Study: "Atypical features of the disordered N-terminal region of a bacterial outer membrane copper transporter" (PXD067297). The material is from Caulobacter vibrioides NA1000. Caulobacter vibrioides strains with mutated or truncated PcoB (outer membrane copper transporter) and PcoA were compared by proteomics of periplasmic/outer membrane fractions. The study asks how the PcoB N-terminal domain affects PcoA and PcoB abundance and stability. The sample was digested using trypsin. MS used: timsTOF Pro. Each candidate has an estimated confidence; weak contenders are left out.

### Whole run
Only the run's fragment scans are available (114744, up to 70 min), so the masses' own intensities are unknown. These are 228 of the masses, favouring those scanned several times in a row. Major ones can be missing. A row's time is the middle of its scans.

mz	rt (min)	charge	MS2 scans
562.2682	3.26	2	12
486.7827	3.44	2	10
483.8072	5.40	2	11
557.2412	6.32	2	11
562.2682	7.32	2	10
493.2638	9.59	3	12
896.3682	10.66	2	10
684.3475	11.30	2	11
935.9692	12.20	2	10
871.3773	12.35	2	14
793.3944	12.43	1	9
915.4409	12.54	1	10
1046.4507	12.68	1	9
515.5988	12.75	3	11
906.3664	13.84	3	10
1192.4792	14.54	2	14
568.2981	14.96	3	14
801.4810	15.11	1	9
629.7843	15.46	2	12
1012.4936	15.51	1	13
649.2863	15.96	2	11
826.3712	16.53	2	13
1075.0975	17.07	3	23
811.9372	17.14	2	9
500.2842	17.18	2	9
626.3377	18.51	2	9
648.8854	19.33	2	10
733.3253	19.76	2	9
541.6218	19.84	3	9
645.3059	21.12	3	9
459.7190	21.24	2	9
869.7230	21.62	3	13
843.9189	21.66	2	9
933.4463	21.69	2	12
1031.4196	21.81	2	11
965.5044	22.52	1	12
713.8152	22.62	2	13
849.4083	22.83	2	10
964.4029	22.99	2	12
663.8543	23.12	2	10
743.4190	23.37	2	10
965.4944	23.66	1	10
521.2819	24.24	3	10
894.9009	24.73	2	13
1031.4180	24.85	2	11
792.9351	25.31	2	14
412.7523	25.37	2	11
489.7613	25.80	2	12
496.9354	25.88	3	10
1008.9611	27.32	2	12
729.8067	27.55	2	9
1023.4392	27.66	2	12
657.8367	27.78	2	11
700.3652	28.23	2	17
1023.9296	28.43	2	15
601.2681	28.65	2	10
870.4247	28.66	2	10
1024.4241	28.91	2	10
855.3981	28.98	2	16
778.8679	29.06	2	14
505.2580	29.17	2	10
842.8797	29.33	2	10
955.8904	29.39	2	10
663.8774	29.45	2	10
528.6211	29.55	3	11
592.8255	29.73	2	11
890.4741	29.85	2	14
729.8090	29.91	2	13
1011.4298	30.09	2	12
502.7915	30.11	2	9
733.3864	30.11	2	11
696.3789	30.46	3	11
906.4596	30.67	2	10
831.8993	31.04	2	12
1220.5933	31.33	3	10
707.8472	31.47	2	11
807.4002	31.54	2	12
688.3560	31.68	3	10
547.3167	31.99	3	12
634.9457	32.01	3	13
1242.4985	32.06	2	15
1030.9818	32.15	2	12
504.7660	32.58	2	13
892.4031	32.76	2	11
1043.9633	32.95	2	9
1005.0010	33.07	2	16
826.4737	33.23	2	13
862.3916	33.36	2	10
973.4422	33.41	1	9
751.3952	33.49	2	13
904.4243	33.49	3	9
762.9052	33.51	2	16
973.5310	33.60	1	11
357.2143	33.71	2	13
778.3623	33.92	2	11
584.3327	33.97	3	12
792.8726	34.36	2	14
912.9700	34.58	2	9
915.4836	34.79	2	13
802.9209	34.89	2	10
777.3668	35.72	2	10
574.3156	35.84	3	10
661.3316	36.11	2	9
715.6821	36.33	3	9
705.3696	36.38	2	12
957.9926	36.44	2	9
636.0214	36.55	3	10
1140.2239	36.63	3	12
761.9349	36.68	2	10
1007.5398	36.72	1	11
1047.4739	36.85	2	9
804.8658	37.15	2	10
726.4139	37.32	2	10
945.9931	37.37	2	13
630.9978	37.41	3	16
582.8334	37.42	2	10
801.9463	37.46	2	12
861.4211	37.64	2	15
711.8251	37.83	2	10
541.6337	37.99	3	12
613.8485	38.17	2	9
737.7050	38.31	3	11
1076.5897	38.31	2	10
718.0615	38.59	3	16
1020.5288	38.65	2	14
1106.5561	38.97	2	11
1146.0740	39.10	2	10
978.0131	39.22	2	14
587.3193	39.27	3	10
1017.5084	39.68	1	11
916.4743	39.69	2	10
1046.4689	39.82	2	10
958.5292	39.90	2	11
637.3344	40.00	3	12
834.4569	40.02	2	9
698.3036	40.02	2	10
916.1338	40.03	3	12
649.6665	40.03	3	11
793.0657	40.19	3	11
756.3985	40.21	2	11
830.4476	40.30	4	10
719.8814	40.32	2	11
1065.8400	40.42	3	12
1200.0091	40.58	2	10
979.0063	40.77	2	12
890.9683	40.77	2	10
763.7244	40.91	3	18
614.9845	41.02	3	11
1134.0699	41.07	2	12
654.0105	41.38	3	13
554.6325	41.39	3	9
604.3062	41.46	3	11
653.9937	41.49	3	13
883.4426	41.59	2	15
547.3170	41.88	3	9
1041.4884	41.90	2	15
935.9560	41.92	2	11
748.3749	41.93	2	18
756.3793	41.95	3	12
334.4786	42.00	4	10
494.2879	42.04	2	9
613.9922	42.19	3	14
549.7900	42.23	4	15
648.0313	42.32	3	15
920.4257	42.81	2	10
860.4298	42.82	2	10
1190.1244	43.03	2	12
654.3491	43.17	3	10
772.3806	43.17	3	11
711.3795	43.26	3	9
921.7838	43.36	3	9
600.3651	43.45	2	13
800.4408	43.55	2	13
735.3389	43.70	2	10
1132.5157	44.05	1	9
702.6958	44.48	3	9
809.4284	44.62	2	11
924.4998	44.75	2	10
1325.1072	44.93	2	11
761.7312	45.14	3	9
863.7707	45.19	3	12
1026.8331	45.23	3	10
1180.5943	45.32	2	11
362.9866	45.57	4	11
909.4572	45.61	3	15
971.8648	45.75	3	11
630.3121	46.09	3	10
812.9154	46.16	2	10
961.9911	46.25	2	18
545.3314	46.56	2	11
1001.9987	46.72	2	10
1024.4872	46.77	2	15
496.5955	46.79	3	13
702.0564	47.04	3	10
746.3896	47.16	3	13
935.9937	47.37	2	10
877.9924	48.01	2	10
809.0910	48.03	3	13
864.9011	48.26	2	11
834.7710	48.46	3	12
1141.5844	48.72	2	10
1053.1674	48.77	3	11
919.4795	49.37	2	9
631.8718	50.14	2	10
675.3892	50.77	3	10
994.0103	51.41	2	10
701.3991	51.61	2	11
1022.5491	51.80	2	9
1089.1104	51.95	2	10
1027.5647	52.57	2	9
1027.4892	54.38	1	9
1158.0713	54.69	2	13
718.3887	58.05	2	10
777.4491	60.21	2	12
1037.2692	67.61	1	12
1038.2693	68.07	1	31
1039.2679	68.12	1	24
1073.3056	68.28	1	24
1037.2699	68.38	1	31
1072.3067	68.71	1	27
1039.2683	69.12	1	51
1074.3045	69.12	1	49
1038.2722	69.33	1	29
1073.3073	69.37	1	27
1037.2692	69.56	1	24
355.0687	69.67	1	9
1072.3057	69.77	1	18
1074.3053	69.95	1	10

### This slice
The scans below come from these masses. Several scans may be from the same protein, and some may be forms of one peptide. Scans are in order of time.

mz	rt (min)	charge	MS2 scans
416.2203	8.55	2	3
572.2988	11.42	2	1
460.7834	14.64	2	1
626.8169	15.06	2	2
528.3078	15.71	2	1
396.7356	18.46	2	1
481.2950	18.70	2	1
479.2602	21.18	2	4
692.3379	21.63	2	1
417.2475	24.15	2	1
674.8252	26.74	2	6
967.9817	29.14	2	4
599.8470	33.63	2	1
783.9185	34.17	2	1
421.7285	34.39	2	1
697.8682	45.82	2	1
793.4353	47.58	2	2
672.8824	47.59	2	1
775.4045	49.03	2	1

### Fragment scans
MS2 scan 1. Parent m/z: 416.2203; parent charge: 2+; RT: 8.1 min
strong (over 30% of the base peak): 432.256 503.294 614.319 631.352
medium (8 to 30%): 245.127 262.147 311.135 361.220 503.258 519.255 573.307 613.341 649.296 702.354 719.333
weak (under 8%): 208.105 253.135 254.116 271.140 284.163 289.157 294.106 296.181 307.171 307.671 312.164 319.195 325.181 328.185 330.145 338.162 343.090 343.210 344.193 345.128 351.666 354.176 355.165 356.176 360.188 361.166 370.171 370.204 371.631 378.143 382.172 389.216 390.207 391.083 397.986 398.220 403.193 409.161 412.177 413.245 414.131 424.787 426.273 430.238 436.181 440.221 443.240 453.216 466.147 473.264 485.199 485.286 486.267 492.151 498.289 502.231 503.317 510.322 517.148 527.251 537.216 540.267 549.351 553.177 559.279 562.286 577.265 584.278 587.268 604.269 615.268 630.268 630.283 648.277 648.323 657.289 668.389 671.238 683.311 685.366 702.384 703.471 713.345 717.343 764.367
Fragment assignments: {"262.15": "y2 +SR", "361.22": "y3 +V", "432.26": "y4 +A", "503.29": "y5 +A", "631.35": "y6 +Q", "702.38": "y7 +A", "245.13": "y2-NH3", "343.21": "y3-H2O", "344.19": "y3-NH3", "485.29": "y5-H2O", "486.27": "y5-NH3", "613.34": "y6-H2O", "614.32": "y6-NH3", "307.17": "y6-H2O^2", "307.67": "y6-NH3^2", "685.37": "y7-NH3", "311.14": "b3-H2O", "382.17": "b4-H2O", "271.14": "AQA internal"}
Putative IDs:
#1 EAQAAVSR (confidence 99%)

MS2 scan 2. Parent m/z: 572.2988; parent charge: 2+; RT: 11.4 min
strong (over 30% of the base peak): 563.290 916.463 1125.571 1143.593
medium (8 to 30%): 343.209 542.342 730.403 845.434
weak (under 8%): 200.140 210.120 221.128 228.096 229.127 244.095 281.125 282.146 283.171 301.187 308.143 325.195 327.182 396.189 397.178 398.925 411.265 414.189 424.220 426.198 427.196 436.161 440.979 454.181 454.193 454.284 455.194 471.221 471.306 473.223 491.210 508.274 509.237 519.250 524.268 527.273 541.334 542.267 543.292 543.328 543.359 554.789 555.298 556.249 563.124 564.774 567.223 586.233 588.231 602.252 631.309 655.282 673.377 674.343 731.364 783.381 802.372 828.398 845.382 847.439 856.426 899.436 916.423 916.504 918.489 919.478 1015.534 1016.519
Fragment assignments: {"343.21": "y3 +PAR", "471.31": "y4 +K", "542.34": "y5 +A", "673.38": "y6 +M", "730.40": "y7 +G", "845.43": "y8 +D", "916.46": "y9 +A", "1015.53": "y10 +V", "508.27": "y10^2", "471.22": "b5", "602.25": "b6 +M", "229.13": "y2-NH3", "454.28": "y4-NH3", "828.40": "y8-NH3", "899.44": "y9-NH3", "210.12": "b2-H2O", "282.15": "b3-NH3", "396.19": "b4-H2O", "397.18": "b4-NH3", "454.19": "b5-NH3", "655.28": "b7-H2O", "783.38": "b8-H2O", "200.14": "a2", "563.29": "parent-H2O^2", "1143.59": "parent"}
Putative IDs:
#1 QVADGMAKPAR (confidence 99%)

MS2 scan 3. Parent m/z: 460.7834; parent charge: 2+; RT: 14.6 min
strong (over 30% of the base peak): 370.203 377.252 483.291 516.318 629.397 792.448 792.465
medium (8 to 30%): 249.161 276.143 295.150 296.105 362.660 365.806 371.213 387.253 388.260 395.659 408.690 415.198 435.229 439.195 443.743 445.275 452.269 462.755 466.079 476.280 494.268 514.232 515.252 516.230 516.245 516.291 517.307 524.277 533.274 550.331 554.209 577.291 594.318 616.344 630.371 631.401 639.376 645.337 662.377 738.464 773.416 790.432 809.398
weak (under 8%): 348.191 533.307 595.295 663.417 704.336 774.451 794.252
Fragment assignments: {"388.26": "y3 +QIK", "445.28": "y4 +G", "516.32": "y5 +A", "629.40": "y6 +L", "792.47": "y7 +Y", "476.28": "b4", "533.31": "b5 +G", "774.45": "b7 +QI", "516.29": "b5-NH3", "377.25": "a3", "452.27": "parent-NH3^2", "348.19": "YLA internal"}
Putative IDs:
#1 KYLAGQIK (confidence 99%)

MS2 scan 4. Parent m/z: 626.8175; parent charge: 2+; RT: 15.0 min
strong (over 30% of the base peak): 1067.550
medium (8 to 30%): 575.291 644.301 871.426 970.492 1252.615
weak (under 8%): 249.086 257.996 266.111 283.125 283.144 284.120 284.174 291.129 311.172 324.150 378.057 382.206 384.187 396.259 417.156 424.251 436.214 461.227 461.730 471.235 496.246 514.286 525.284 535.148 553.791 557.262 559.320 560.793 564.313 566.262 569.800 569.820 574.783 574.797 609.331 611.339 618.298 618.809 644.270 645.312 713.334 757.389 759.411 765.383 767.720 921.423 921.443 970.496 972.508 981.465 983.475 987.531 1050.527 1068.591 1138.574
Fragment assignments: {"284.17": "y2 +HK", "557.26": "y5 +SDA", "644.30": "y6 +S", "757.39": "y7 +L", "871.43": "y8 +N", "436.21": "y8^2", "970.50": "y9 +V", "1067.55": "y10 +P", "1138.57": "y11 +A", "569.80": "y11^2", "283.14": "b3 +NAP", "382.21": "b4 +V", "496.25": "b5 +N", "609.33": "b6 +L", "1050.53": "y10-NH3", "560.79": "y11-H2O^2", "266.11": "b3-NH3", "765.38": "b8-H2O", "618.30": "parent-NH3^2", "311.17": "PVN internal"}
Putative IDs:
#1 NAPVNLSSDAHK (confidence 99%)

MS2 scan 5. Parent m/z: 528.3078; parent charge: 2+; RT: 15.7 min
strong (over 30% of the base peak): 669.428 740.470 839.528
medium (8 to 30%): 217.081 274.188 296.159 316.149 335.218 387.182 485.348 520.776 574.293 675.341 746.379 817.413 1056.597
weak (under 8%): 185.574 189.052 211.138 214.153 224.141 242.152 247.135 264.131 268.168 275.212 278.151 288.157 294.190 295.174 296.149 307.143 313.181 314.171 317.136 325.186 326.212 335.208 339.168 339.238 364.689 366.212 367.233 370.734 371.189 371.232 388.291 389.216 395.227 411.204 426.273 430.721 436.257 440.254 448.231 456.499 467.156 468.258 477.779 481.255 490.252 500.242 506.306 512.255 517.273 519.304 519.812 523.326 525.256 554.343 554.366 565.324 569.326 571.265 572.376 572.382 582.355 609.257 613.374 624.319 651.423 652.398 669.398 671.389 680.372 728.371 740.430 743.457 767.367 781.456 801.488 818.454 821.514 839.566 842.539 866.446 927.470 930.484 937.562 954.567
Fragment assignments: {"275.21": "y2 +KK", "388.29": "y3 +L", "485.35": "y4 +P", "572.38": "y5 +S", "669.43": "y6 +P", "335.22": "y6^2", "740.47": "y7 +A", "370.73": "y7^2", "839.53": "y8 +V", "954.57": "y9 +D", "477.78": "y9^2", "217.08": "b2 +TD", "316.15": "b3 +V", "387.18": "b4 +A", "571.27": "b6 +PS", "554.37": "y5-H2O", "651.42": "y6-H2O", "652.40": "y6-NH3", "326.21": "y6-H2O^2", "821.51": "y8-H2O", "288.16": "a3", "519.30": "parent-H2O^2", "339.24": "PLK internal", "395.23": "PSPL internal", "426.27": "SPLK internal", "523.33": "PSPLK internal"}
Putative IDs:
#1 TDVAPSPLKK (confidence 99%)

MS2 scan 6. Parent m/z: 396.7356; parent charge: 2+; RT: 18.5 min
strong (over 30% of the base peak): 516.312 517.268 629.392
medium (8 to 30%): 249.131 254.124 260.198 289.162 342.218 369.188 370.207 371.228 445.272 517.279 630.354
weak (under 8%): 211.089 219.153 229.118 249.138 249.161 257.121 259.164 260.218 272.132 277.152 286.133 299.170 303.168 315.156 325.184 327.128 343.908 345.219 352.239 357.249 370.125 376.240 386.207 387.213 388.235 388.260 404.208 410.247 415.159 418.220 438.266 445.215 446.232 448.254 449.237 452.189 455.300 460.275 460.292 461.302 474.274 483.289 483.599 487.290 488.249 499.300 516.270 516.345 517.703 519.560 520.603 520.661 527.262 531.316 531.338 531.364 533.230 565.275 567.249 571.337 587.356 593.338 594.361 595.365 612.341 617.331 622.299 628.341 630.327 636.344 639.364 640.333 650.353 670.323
Against scan 3, this peptide measures about 128.10 Da lighter. The peaks in common include scan 3's y3, y4, y5 and y6.
Fragment assignments: {"260.20": "y2 +IK", "388.26": "y3 +Q", "445.27": "y4 +G", "516.31": "y5 +A", "629.39": "y6 +L", "277.15": "b2 +YL", "371.23": "y3-NH3", "628.34": "b6-H2O", "249.16": "a2", "257.12": "AGQ internal", "299.17": "GQI internal", "370.21": "LAGQ internal"}
Putative IDs:
#1 YLAGQIK (confidence 99%)

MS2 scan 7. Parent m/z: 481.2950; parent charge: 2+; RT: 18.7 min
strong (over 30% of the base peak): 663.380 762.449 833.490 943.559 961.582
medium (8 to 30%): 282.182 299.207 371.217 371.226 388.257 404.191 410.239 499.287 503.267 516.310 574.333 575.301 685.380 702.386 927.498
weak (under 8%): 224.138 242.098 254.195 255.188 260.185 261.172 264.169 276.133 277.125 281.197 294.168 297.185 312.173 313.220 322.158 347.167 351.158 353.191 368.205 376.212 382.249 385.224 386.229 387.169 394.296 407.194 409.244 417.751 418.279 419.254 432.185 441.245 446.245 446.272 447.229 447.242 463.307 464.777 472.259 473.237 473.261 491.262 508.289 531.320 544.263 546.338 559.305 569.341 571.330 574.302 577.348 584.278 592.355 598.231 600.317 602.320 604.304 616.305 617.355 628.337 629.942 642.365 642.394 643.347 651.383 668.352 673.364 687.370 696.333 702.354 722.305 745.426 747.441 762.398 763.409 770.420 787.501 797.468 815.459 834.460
Fragment assignments: {"388.26": "y3 +QLK", "516.31": "y4 +Q", "663.38": "y5 +F", "762.45": "y6 +V", "833.49": "y7 +A", "299.21": "b3 +KAV", "446.27": "b4 +F", "574.33": "b5 +Q", "702.39": "b6 +Q", "371.23": "y3-NH3", "499.29": "y4-NH3", "745.43": "y6-NH3", "281.20": "b3-H2O", "282.18": "b3-NH3", "685.38": "b6-NH3", "797.47": "b7-H2O", "418.28": "a4", "546.34": "a5", "961.58": "parent", "276.13": "FQ internal", "404.19": "FQQ internal"}
Putative IDs:
#1 KAVFQQLK (confidence 99%)

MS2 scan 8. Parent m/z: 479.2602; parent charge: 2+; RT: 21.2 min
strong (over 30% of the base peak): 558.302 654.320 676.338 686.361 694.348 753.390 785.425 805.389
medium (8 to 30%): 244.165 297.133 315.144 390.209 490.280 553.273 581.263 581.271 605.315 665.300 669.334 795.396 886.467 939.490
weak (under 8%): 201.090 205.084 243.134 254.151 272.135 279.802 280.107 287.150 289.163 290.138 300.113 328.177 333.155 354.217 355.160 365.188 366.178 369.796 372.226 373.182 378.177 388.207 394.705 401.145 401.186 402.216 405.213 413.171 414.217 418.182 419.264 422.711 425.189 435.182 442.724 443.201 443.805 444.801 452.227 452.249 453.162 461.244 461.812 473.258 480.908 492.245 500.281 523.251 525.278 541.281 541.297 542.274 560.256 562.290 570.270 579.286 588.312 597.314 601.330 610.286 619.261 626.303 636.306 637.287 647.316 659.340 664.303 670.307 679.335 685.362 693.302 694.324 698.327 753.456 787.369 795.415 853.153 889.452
Fragment assignments: {"244.17": "y2 +PK", "372.23": "y3 +Q", "558.30": "y4 +W", "686.36": "y5 +Q", "785.43": "y6 +V", "886.47": "y7 +T", "541.28": "y4-NH3", "669.33": "y5-NH3", "254.15": "b3-H2O", "443.20": "QWQ internal", "542.27": "VQWQ internal"}
Putative IDs:
#1 ATVQWQPK (confidence 99%)
Probable second peptide in the scan: GFVTYTNR, charge 2, m/z 479.24; its peaks: y2 289.16, y3 390.21, b4 405.21, y4 553.27, y5 654.32, y6 753.39

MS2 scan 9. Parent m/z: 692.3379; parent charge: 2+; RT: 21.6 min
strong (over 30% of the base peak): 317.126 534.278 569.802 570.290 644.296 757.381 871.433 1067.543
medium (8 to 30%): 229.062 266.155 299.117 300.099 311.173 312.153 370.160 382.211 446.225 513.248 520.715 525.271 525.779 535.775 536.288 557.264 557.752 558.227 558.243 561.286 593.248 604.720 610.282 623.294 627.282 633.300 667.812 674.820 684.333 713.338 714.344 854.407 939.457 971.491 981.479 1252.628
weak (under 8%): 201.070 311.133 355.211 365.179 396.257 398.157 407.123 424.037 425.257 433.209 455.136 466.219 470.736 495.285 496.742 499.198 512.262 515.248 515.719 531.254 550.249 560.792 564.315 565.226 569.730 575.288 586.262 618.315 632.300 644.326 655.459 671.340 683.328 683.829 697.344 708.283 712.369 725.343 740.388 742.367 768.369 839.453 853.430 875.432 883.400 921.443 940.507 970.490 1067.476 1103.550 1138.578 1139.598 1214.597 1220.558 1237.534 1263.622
Relative to scan 4, this peptide measures about 131.04 Da heavier. The peaks in common include that scan's y5, y6, y7, y8, y9, y10, y11 and y11^2. Shifted by that mass: scan 4's b4 to 513.25 (b5 here), b5 to 627.28 (b6 here), b6 to 740.39 (b7 here).
Fragment assignments: {"355.21": "y3 +AHK", "557.26": "y5 +SD", "644.30": "y6 +S", "757.38": "y7 +L", "871.43": "y8 +N", "970.49": "y9 +V", "1067.54": "y10 +P", "534.28": "y10^2", "1138.58": "y11 +A", "569.80": "y11^2", "1252.63": "y12 +N", "317.13": "b3 +MNA", "513.25": "b5 +PV", "627.28": "b6 +N", "740.39": "b7 +L", "853.43": "y8-H2O", "854.41": "y8-NH3", "525.27": "y10-H2O^2", "560.79": "y11-H2O^2", "561.29": "y11-NH3^2", "229.06": "b2-NH3", "299.12": "b3-H2O", "300.10": "b3-NH3", "610.28": "b12-H2O^2", "683.33": "parent-H2O^2", "683.83": "parent-NH3^2", "311.17": "PVN internal"}
Putative IDs:
#1 MNAPVNLSSDAHK (confidence 99%)

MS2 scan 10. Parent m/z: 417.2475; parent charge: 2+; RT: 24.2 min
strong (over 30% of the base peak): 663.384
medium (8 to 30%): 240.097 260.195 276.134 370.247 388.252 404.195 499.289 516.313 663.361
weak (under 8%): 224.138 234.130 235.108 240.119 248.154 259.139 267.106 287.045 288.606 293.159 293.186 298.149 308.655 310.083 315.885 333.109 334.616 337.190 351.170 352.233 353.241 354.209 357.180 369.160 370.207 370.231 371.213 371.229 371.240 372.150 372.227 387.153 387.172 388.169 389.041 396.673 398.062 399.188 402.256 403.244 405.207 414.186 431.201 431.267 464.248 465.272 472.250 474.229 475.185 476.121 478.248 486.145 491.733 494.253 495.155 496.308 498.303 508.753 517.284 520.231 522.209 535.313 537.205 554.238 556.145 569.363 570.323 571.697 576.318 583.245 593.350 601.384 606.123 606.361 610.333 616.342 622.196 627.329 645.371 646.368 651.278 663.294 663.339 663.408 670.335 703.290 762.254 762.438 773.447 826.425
Against scan 7, the neutral mass is about 128.10 Da lighter. Recurring here: that scan's y3, y4, y5 and y6.
Fragment assignments: {"260.20": "y2 +LK", "388.25": "y3 +Q", "516.31": "y4 +Q", "663.38": "y5 +F", "762.44": "y6 +V", "371.23": "y3-NH3", "498.30": "y4-H2O", "499.29": "y4-NH3", "646.37": "y5-NH3", "370.21": "QQL internal"}
Putative IDs:
#1 AVFQQLK (confidence 90%)

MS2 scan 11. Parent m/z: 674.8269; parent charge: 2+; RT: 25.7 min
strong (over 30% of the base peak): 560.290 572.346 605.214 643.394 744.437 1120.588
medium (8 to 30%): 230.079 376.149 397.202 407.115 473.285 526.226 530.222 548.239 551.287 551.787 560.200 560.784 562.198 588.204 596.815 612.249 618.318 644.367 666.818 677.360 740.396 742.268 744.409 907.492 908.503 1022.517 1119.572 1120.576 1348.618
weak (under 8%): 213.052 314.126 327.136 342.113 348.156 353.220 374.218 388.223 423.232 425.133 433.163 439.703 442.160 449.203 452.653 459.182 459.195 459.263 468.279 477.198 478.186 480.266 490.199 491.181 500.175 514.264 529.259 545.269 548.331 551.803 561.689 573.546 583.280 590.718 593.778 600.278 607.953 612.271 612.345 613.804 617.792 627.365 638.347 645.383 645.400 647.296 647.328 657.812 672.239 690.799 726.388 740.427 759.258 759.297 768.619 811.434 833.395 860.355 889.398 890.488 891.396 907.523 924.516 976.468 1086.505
Fragment assignments: {"374.22": "y3 +AQR", "473.29": "y4 +V", "572.35": "y5 +V", "643.39": "y6 +A", "744.44": "y7 +T", "907.49": "y8 +Y", "1022.52": "y9 +D", "1119.57": "y10 +P", "560.29": "y10^2", "230.08": "b2 +DN", "327.14": "b3 +P", "442.16": "b4 +D", "605.21": "b5 +Y", "890.49": "y8-NH3", "551.29": "y10-H2O^2", "551.79": "y10-NH3^2", "213.05": "b2-NH3", "425.13": "b4-NH3", "588.20": "b5-NH3", "759.30": "b7-H2O", "376.15": "PDY internal", "477.20": "PDYT internal", "548.24": "PDYTA internal", "1120.58": "y10+i"}
Putative IDs:
#1 DNPDYTAVVAQR (confidence 99%)

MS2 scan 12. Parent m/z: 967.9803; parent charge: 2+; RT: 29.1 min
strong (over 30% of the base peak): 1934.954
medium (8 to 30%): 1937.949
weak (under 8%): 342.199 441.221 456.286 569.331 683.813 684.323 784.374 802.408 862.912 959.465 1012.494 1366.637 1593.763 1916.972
Fragment assignments: {"441.22": "y3 +EHR", "784.37": "y6 +SQQ", "1012.49": "y8 +DL", "1366.64": "y12", "683.81": "y12^2", "1593.76": "y14 +IN", "342.20": "b3 +VIE", "569.33": "b5 +IN", "959.47": "parent-NH3^2", "1934.95": "parent"}
Putative IDs:
#1 VIEINPAGEDLSQQEHR (confidence 90%)

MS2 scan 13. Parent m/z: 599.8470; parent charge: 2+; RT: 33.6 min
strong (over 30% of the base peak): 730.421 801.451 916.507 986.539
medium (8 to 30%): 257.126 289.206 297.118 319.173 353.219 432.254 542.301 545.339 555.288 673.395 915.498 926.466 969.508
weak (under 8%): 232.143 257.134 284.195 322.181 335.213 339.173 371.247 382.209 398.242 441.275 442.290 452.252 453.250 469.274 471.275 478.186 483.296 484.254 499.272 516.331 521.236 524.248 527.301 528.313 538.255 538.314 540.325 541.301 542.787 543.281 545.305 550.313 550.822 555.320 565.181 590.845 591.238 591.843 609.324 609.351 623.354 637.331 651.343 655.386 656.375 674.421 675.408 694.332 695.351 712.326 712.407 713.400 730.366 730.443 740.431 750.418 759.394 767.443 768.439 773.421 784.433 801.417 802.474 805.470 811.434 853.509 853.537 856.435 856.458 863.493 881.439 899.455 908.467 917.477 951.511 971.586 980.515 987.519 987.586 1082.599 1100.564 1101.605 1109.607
Fragment assignments: {"232.14": "y2 +GR", "319.17": "y3 +S", "432.25": "y4 +L", "545.34": "y5 +L", "673.40": "y6 +Q", "730.42": "y7 +G", "801.45": "y8 +A", "915.50": "y9 +N", "986.54": "y10 +A", "550.31": "y11^2 +L", "284.20": "b3 +VLA", "398.24": "b4 +N", "469.27": "b5 +A", "767.44": "b8 +GQL", "528.31": "y5-NH3", "655.39": "y6-H2O", "656.38": "y6-NH3", "712.41": "y7-H2O", "713.40": "y7-NH3", "784.43": "y8-NH3", "969.51": "y10-NH3", "1082.60": "y11-NH3", "541.30": "y11-H2O^2", "452.25": "b5-NH3", "637.33": "b7-NH3", "750.42": "b8-NH3", "863.49": "b9-NH3", "590.85": "parent-H2O^2"}
Putative IDs:
#1 VLANAGQLLSGR (confidence 99%)

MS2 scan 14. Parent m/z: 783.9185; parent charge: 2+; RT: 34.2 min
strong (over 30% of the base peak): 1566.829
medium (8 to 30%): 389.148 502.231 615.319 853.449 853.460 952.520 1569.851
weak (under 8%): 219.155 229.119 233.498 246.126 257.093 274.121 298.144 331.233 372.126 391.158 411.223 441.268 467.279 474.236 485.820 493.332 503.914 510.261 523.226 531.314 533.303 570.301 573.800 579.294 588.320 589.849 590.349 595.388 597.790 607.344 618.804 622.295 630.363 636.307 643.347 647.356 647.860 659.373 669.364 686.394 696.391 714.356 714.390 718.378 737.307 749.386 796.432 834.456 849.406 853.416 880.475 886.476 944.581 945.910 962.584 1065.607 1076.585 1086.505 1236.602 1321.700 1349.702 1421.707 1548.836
Fragment assignments: {"331.23": "y3 +IAK", "531.31": "y5 +AE", "659.37": "y6 +Q", "796.43": "y7 +H", "853.45": "y8 +G", "952.52": "y9 +V", "1065.61": "y10 +L", "533.30": "y10^2", "589.85": "y11^2 +L", "647.36": "y12^2 +D", "274.12": "b2 +C(+57.02)I", "389.15": "b3 +D", "502.23": "b4 +L", "615.32": "b5 +L", "714.39": "b6 +V", "1236.60": "b11", "618.80": "b11^2", "1349.70": "b12 +I", "510.26": "b9-NH3^2", "246.13": "a2", "474.24": "a4", "686.39": "a6", "1321.70": "a12", "1566.83": "parent", "441.27": "DLLV internal", "590.35": "y11^2+i", "647.86": "y12^2+i"}
Putative IDs:
#1 C(+57.02)IDLLVGHQAEIAK (confidence 99%)

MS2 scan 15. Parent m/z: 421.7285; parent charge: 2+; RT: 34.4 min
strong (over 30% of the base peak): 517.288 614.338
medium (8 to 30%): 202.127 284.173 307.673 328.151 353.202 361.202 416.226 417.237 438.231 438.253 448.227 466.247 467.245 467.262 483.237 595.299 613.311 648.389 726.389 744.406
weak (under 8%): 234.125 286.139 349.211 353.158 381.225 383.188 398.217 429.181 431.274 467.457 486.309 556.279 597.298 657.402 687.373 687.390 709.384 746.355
Fragment assignments: {"361.20": "y2 +WR", "517.29": "y4 +GV", "614.34": "y5 +P", "307.67": "y5^2", "383.19": "b4"}
Putative IDs:
#1 DLPGVWR (confidence 45%)
#2 DIPGVWR (confidence 45%)
These differ only by I and L, which have the same mass.

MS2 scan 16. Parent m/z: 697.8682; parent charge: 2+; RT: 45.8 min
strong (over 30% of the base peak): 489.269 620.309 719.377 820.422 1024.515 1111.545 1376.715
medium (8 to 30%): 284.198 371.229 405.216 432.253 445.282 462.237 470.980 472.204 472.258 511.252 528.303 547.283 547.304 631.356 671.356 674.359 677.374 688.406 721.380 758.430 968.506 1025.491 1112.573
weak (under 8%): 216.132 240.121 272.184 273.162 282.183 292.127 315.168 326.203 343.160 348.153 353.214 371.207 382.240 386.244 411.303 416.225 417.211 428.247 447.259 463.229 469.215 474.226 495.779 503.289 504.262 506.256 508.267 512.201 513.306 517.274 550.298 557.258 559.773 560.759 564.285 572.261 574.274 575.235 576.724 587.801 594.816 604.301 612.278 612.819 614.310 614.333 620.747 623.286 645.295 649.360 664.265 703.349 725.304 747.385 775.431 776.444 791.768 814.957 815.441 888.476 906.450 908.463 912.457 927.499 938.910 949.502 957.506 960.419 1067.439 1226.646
Fragment assignments: {"432.25": "y4", "489.27": "y5 +G", "620.31": "y6 +M", "719.38": "y7 +V", "820.42": "y8 +T", "1024.52": "y10 +GF", "1111.55": "y11 +S", "612.82": "y12^2 +L", "284.20": "b3 +GLL", "371.23": "b4 +S", "428.25": "b5 +G", "775.43": "b8 +FTV", "216.13": "y2-H2O", "604.30": "y12-NH3^2", "353.21": "b4-H2O", "888.48": "b9-H2O", "343.16": "GPTS internal", "405.22": "LSGF internal"}
Putative IDs:
#1 GLLSGFTVMGPTSK (confidence 99%)

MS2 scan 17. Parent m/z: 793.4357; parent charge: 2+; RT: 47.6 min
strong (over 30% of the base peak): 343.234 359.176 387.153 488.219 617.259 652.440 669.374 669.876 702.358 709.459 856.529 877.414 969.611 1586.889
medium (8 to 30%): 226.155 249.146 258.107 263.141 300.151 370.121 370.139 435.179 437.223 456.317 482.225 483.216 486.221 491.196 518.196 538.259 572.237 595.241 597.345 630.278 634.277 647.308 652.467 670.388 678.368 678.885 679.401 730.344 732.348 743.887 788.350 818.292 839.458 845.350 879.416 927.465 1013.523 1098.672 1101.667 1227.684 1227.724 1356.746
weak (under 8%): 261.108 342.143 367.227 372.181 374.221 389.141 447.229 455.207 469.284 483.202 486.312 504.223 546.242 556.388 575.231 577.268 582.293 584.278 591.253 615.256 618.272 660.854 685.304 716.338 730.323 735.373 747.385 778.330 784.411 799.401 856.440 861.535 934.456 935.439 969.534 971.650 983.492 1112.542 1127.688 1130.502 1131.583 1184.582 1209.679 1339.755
Fragment assignments: {"343.23": "y3 +PVK", "456.32": "y4 +L", "652.44": "y6 +PV", "709.46": "y7 +G", "856.53": "y8 +F", "969.61": "y9 +I", "1098.67": "y10 +E", "1227.68": "y11 +E", "359.18": "b3 +VMQ", "488.22": "b4 +E", "617.26": "b5 +E", "730.34": "b6 +I", "877.41": "b7 +F", "1209.68": "y11-H2O", "669.37": "y12-H2O^2", "669.88": "y12-NH3^2", "342.14": "b3-NH3", "1112.54": "b10-H2O", "258.11": "QE internal", "387.15": "QEE internal"}
Putative IDs:
#1 VMQEEIFGPVLPVK (confidence 99%)

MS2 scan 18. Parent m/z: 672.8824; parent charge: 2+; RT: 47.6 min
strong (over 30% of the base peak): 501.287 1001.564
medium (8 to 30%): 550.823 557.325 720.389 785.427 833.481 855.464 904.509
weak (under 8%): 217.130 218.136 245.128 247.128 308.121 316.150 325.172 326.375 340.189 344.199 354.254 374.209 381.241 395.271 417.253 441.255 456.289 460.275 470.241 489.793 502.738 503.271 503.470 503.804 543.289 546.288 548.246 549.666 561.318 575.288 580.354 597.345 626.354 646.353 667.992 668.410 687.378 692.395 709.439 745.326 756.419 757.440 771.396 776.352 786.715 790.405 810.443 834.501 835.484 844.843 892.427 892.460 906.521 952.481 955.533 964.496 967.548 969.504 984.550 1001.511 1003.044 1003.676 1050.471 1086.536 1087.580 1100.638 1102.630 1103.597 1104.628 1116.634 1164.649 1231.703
Fragment assignments: {"460.28": "y4", "557.33": "y5 +P", "720.39": "y6 +Y", "833.48": "y7 +L", "904.51": "y8 +A", "1001.56": "y9 +P", "501.29": "y9^2", "1100.64": "y10 +V", "550.82": "y10^2", "245.13": "b2 +LM", "344.20": "b3 +V", "441.26": "b4 +P", "984.55": "y9-NH3", "374.21": "LYP internal"}
Putative IDs:
#1 LMVPALYPELAK (confidence 99%)

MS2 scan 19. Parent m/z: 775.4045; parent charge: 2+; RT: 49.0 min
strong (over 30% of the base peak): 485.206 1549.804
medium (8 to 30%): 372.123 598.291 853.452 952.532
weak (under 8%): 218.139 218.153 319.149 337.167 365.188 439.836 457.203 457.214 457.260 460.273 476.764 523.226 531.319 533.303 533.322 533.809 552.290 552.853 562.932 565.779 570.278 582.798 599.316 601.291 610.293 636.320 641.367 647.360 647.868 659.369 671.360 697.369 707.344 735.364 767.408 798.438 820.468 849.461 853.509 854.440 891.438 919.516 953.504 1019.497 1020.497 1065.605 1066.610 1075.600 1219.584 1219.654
Against scan 14, this peptide measures about 17.03 Da lighter. The peaks in common include that scan's y5, y6, y8, y9, y10, y10^2 and y12^2. Shifted by that mass: that scan's b3 to 372.12, b4 to 485.21, b5 to 598.29, b6 to 697.37, b11 to 1219.58.
Fragment assignments: {"218.15": "y2 +AK", "460.27": "y4 +EI", "531.32": "y5 +A", "659.37": "y6 +Q", "853.45": "y8 +GH", "952.53": "y9 +V", "476.76": "y9^2", "1065.61": "y10 +L", "533.30": "y10^2", "647.36": "y12^2 +DL", "372.12": "b3 +C(+39.99)ID", "485.21": "b4 +L", "598.29": "b5 +L", "697.37": "b6 +V", "891.44": "b8 +GH", "1019.50": "b9 +Q", "1219.58": "b11 +AE", "610.29": "b11^2", "641.37": "y6-H2O", "601.29": "b11-H2O^2", "457.21": "a4", "1549.80": "parent", "647.87": "y12^2+i", "1020.50": "b9+i"}
Putative IDs:
#1 C(+39.99)IDLLVGHQAEIAK (confidence 75%)

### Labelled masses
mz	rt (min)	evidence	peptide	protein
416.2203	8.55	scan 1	EAQAAVSR	calB
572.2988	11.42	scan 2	QVADGMAKPAR	O-antigen membrane transport protein (A0A0H3C6T7)
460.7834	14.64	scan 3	KYLAGQIK	calB
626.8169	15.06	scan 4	NAPVNLSSDAHK	calB
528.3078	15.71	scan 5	TDVAPSPLKK	O-antigen membrane transport protein (A0A0H3C6T7)
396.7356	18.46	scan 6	YLAGQIK	calB
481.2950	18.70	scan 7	KAVFQQLK	calB
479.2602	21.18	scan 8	ATVQWQPK	calB
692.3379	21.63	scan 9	MNAPVNLSSDAHK	calB
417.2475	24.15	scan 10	AVFQQLK	calB
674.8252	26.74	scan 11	DNPDYTAVVAQR	calB
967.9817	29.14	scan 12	VIEINPAGEDLSQQEHR	calB
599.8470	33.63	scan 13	VLANAGQLLSGR	O-antigen membrane transport protein (A0A0H3C6T7)
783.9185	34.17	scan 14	C(+57.02)IDLLVGHQAEIAK	calB
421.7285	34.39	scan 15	DLPGVWR (I or L uncertain)	O-antigen membrane transport protein (A0A0H3C6T7)
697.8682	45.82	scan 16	GLLSGFTVMGPTSK	O-antigen membrane transport protein (A0A0H3C6T7)
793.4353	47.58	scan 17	VMQEEIFGPVLPVK	calB
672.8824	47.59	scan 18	LMVPALYPELAK	O-antigen membrane transport protein (A0A0H3C6T7)
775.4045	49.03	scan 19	C(+39.99)IDLLVGHQAEIAK (uncertain)	calB, if the peptide is right

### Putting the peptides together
- Scans 1, 3, 4, 6, 7, 8, 9, 10, 11, 12, 14 and 17: 12 peptides of Probable coniferyl aldehyde dehydrogenase (calB, Q9A777). These scans cover residues 1-13, 45-58, 114-121, 279-286, 293-304, 323-339, 355-368, 451-458 and 477-484 of its 485 residues. Scan 19 may belong here too.
- Scans 2, 5, 13, 15, 16 and 18: 6 peptides of O-antigen membrane transport protein (CCNA_01224, A0A0H3C6T7). These scans cover residues 2-23, 213-233 and 273-295 of its 443 residues.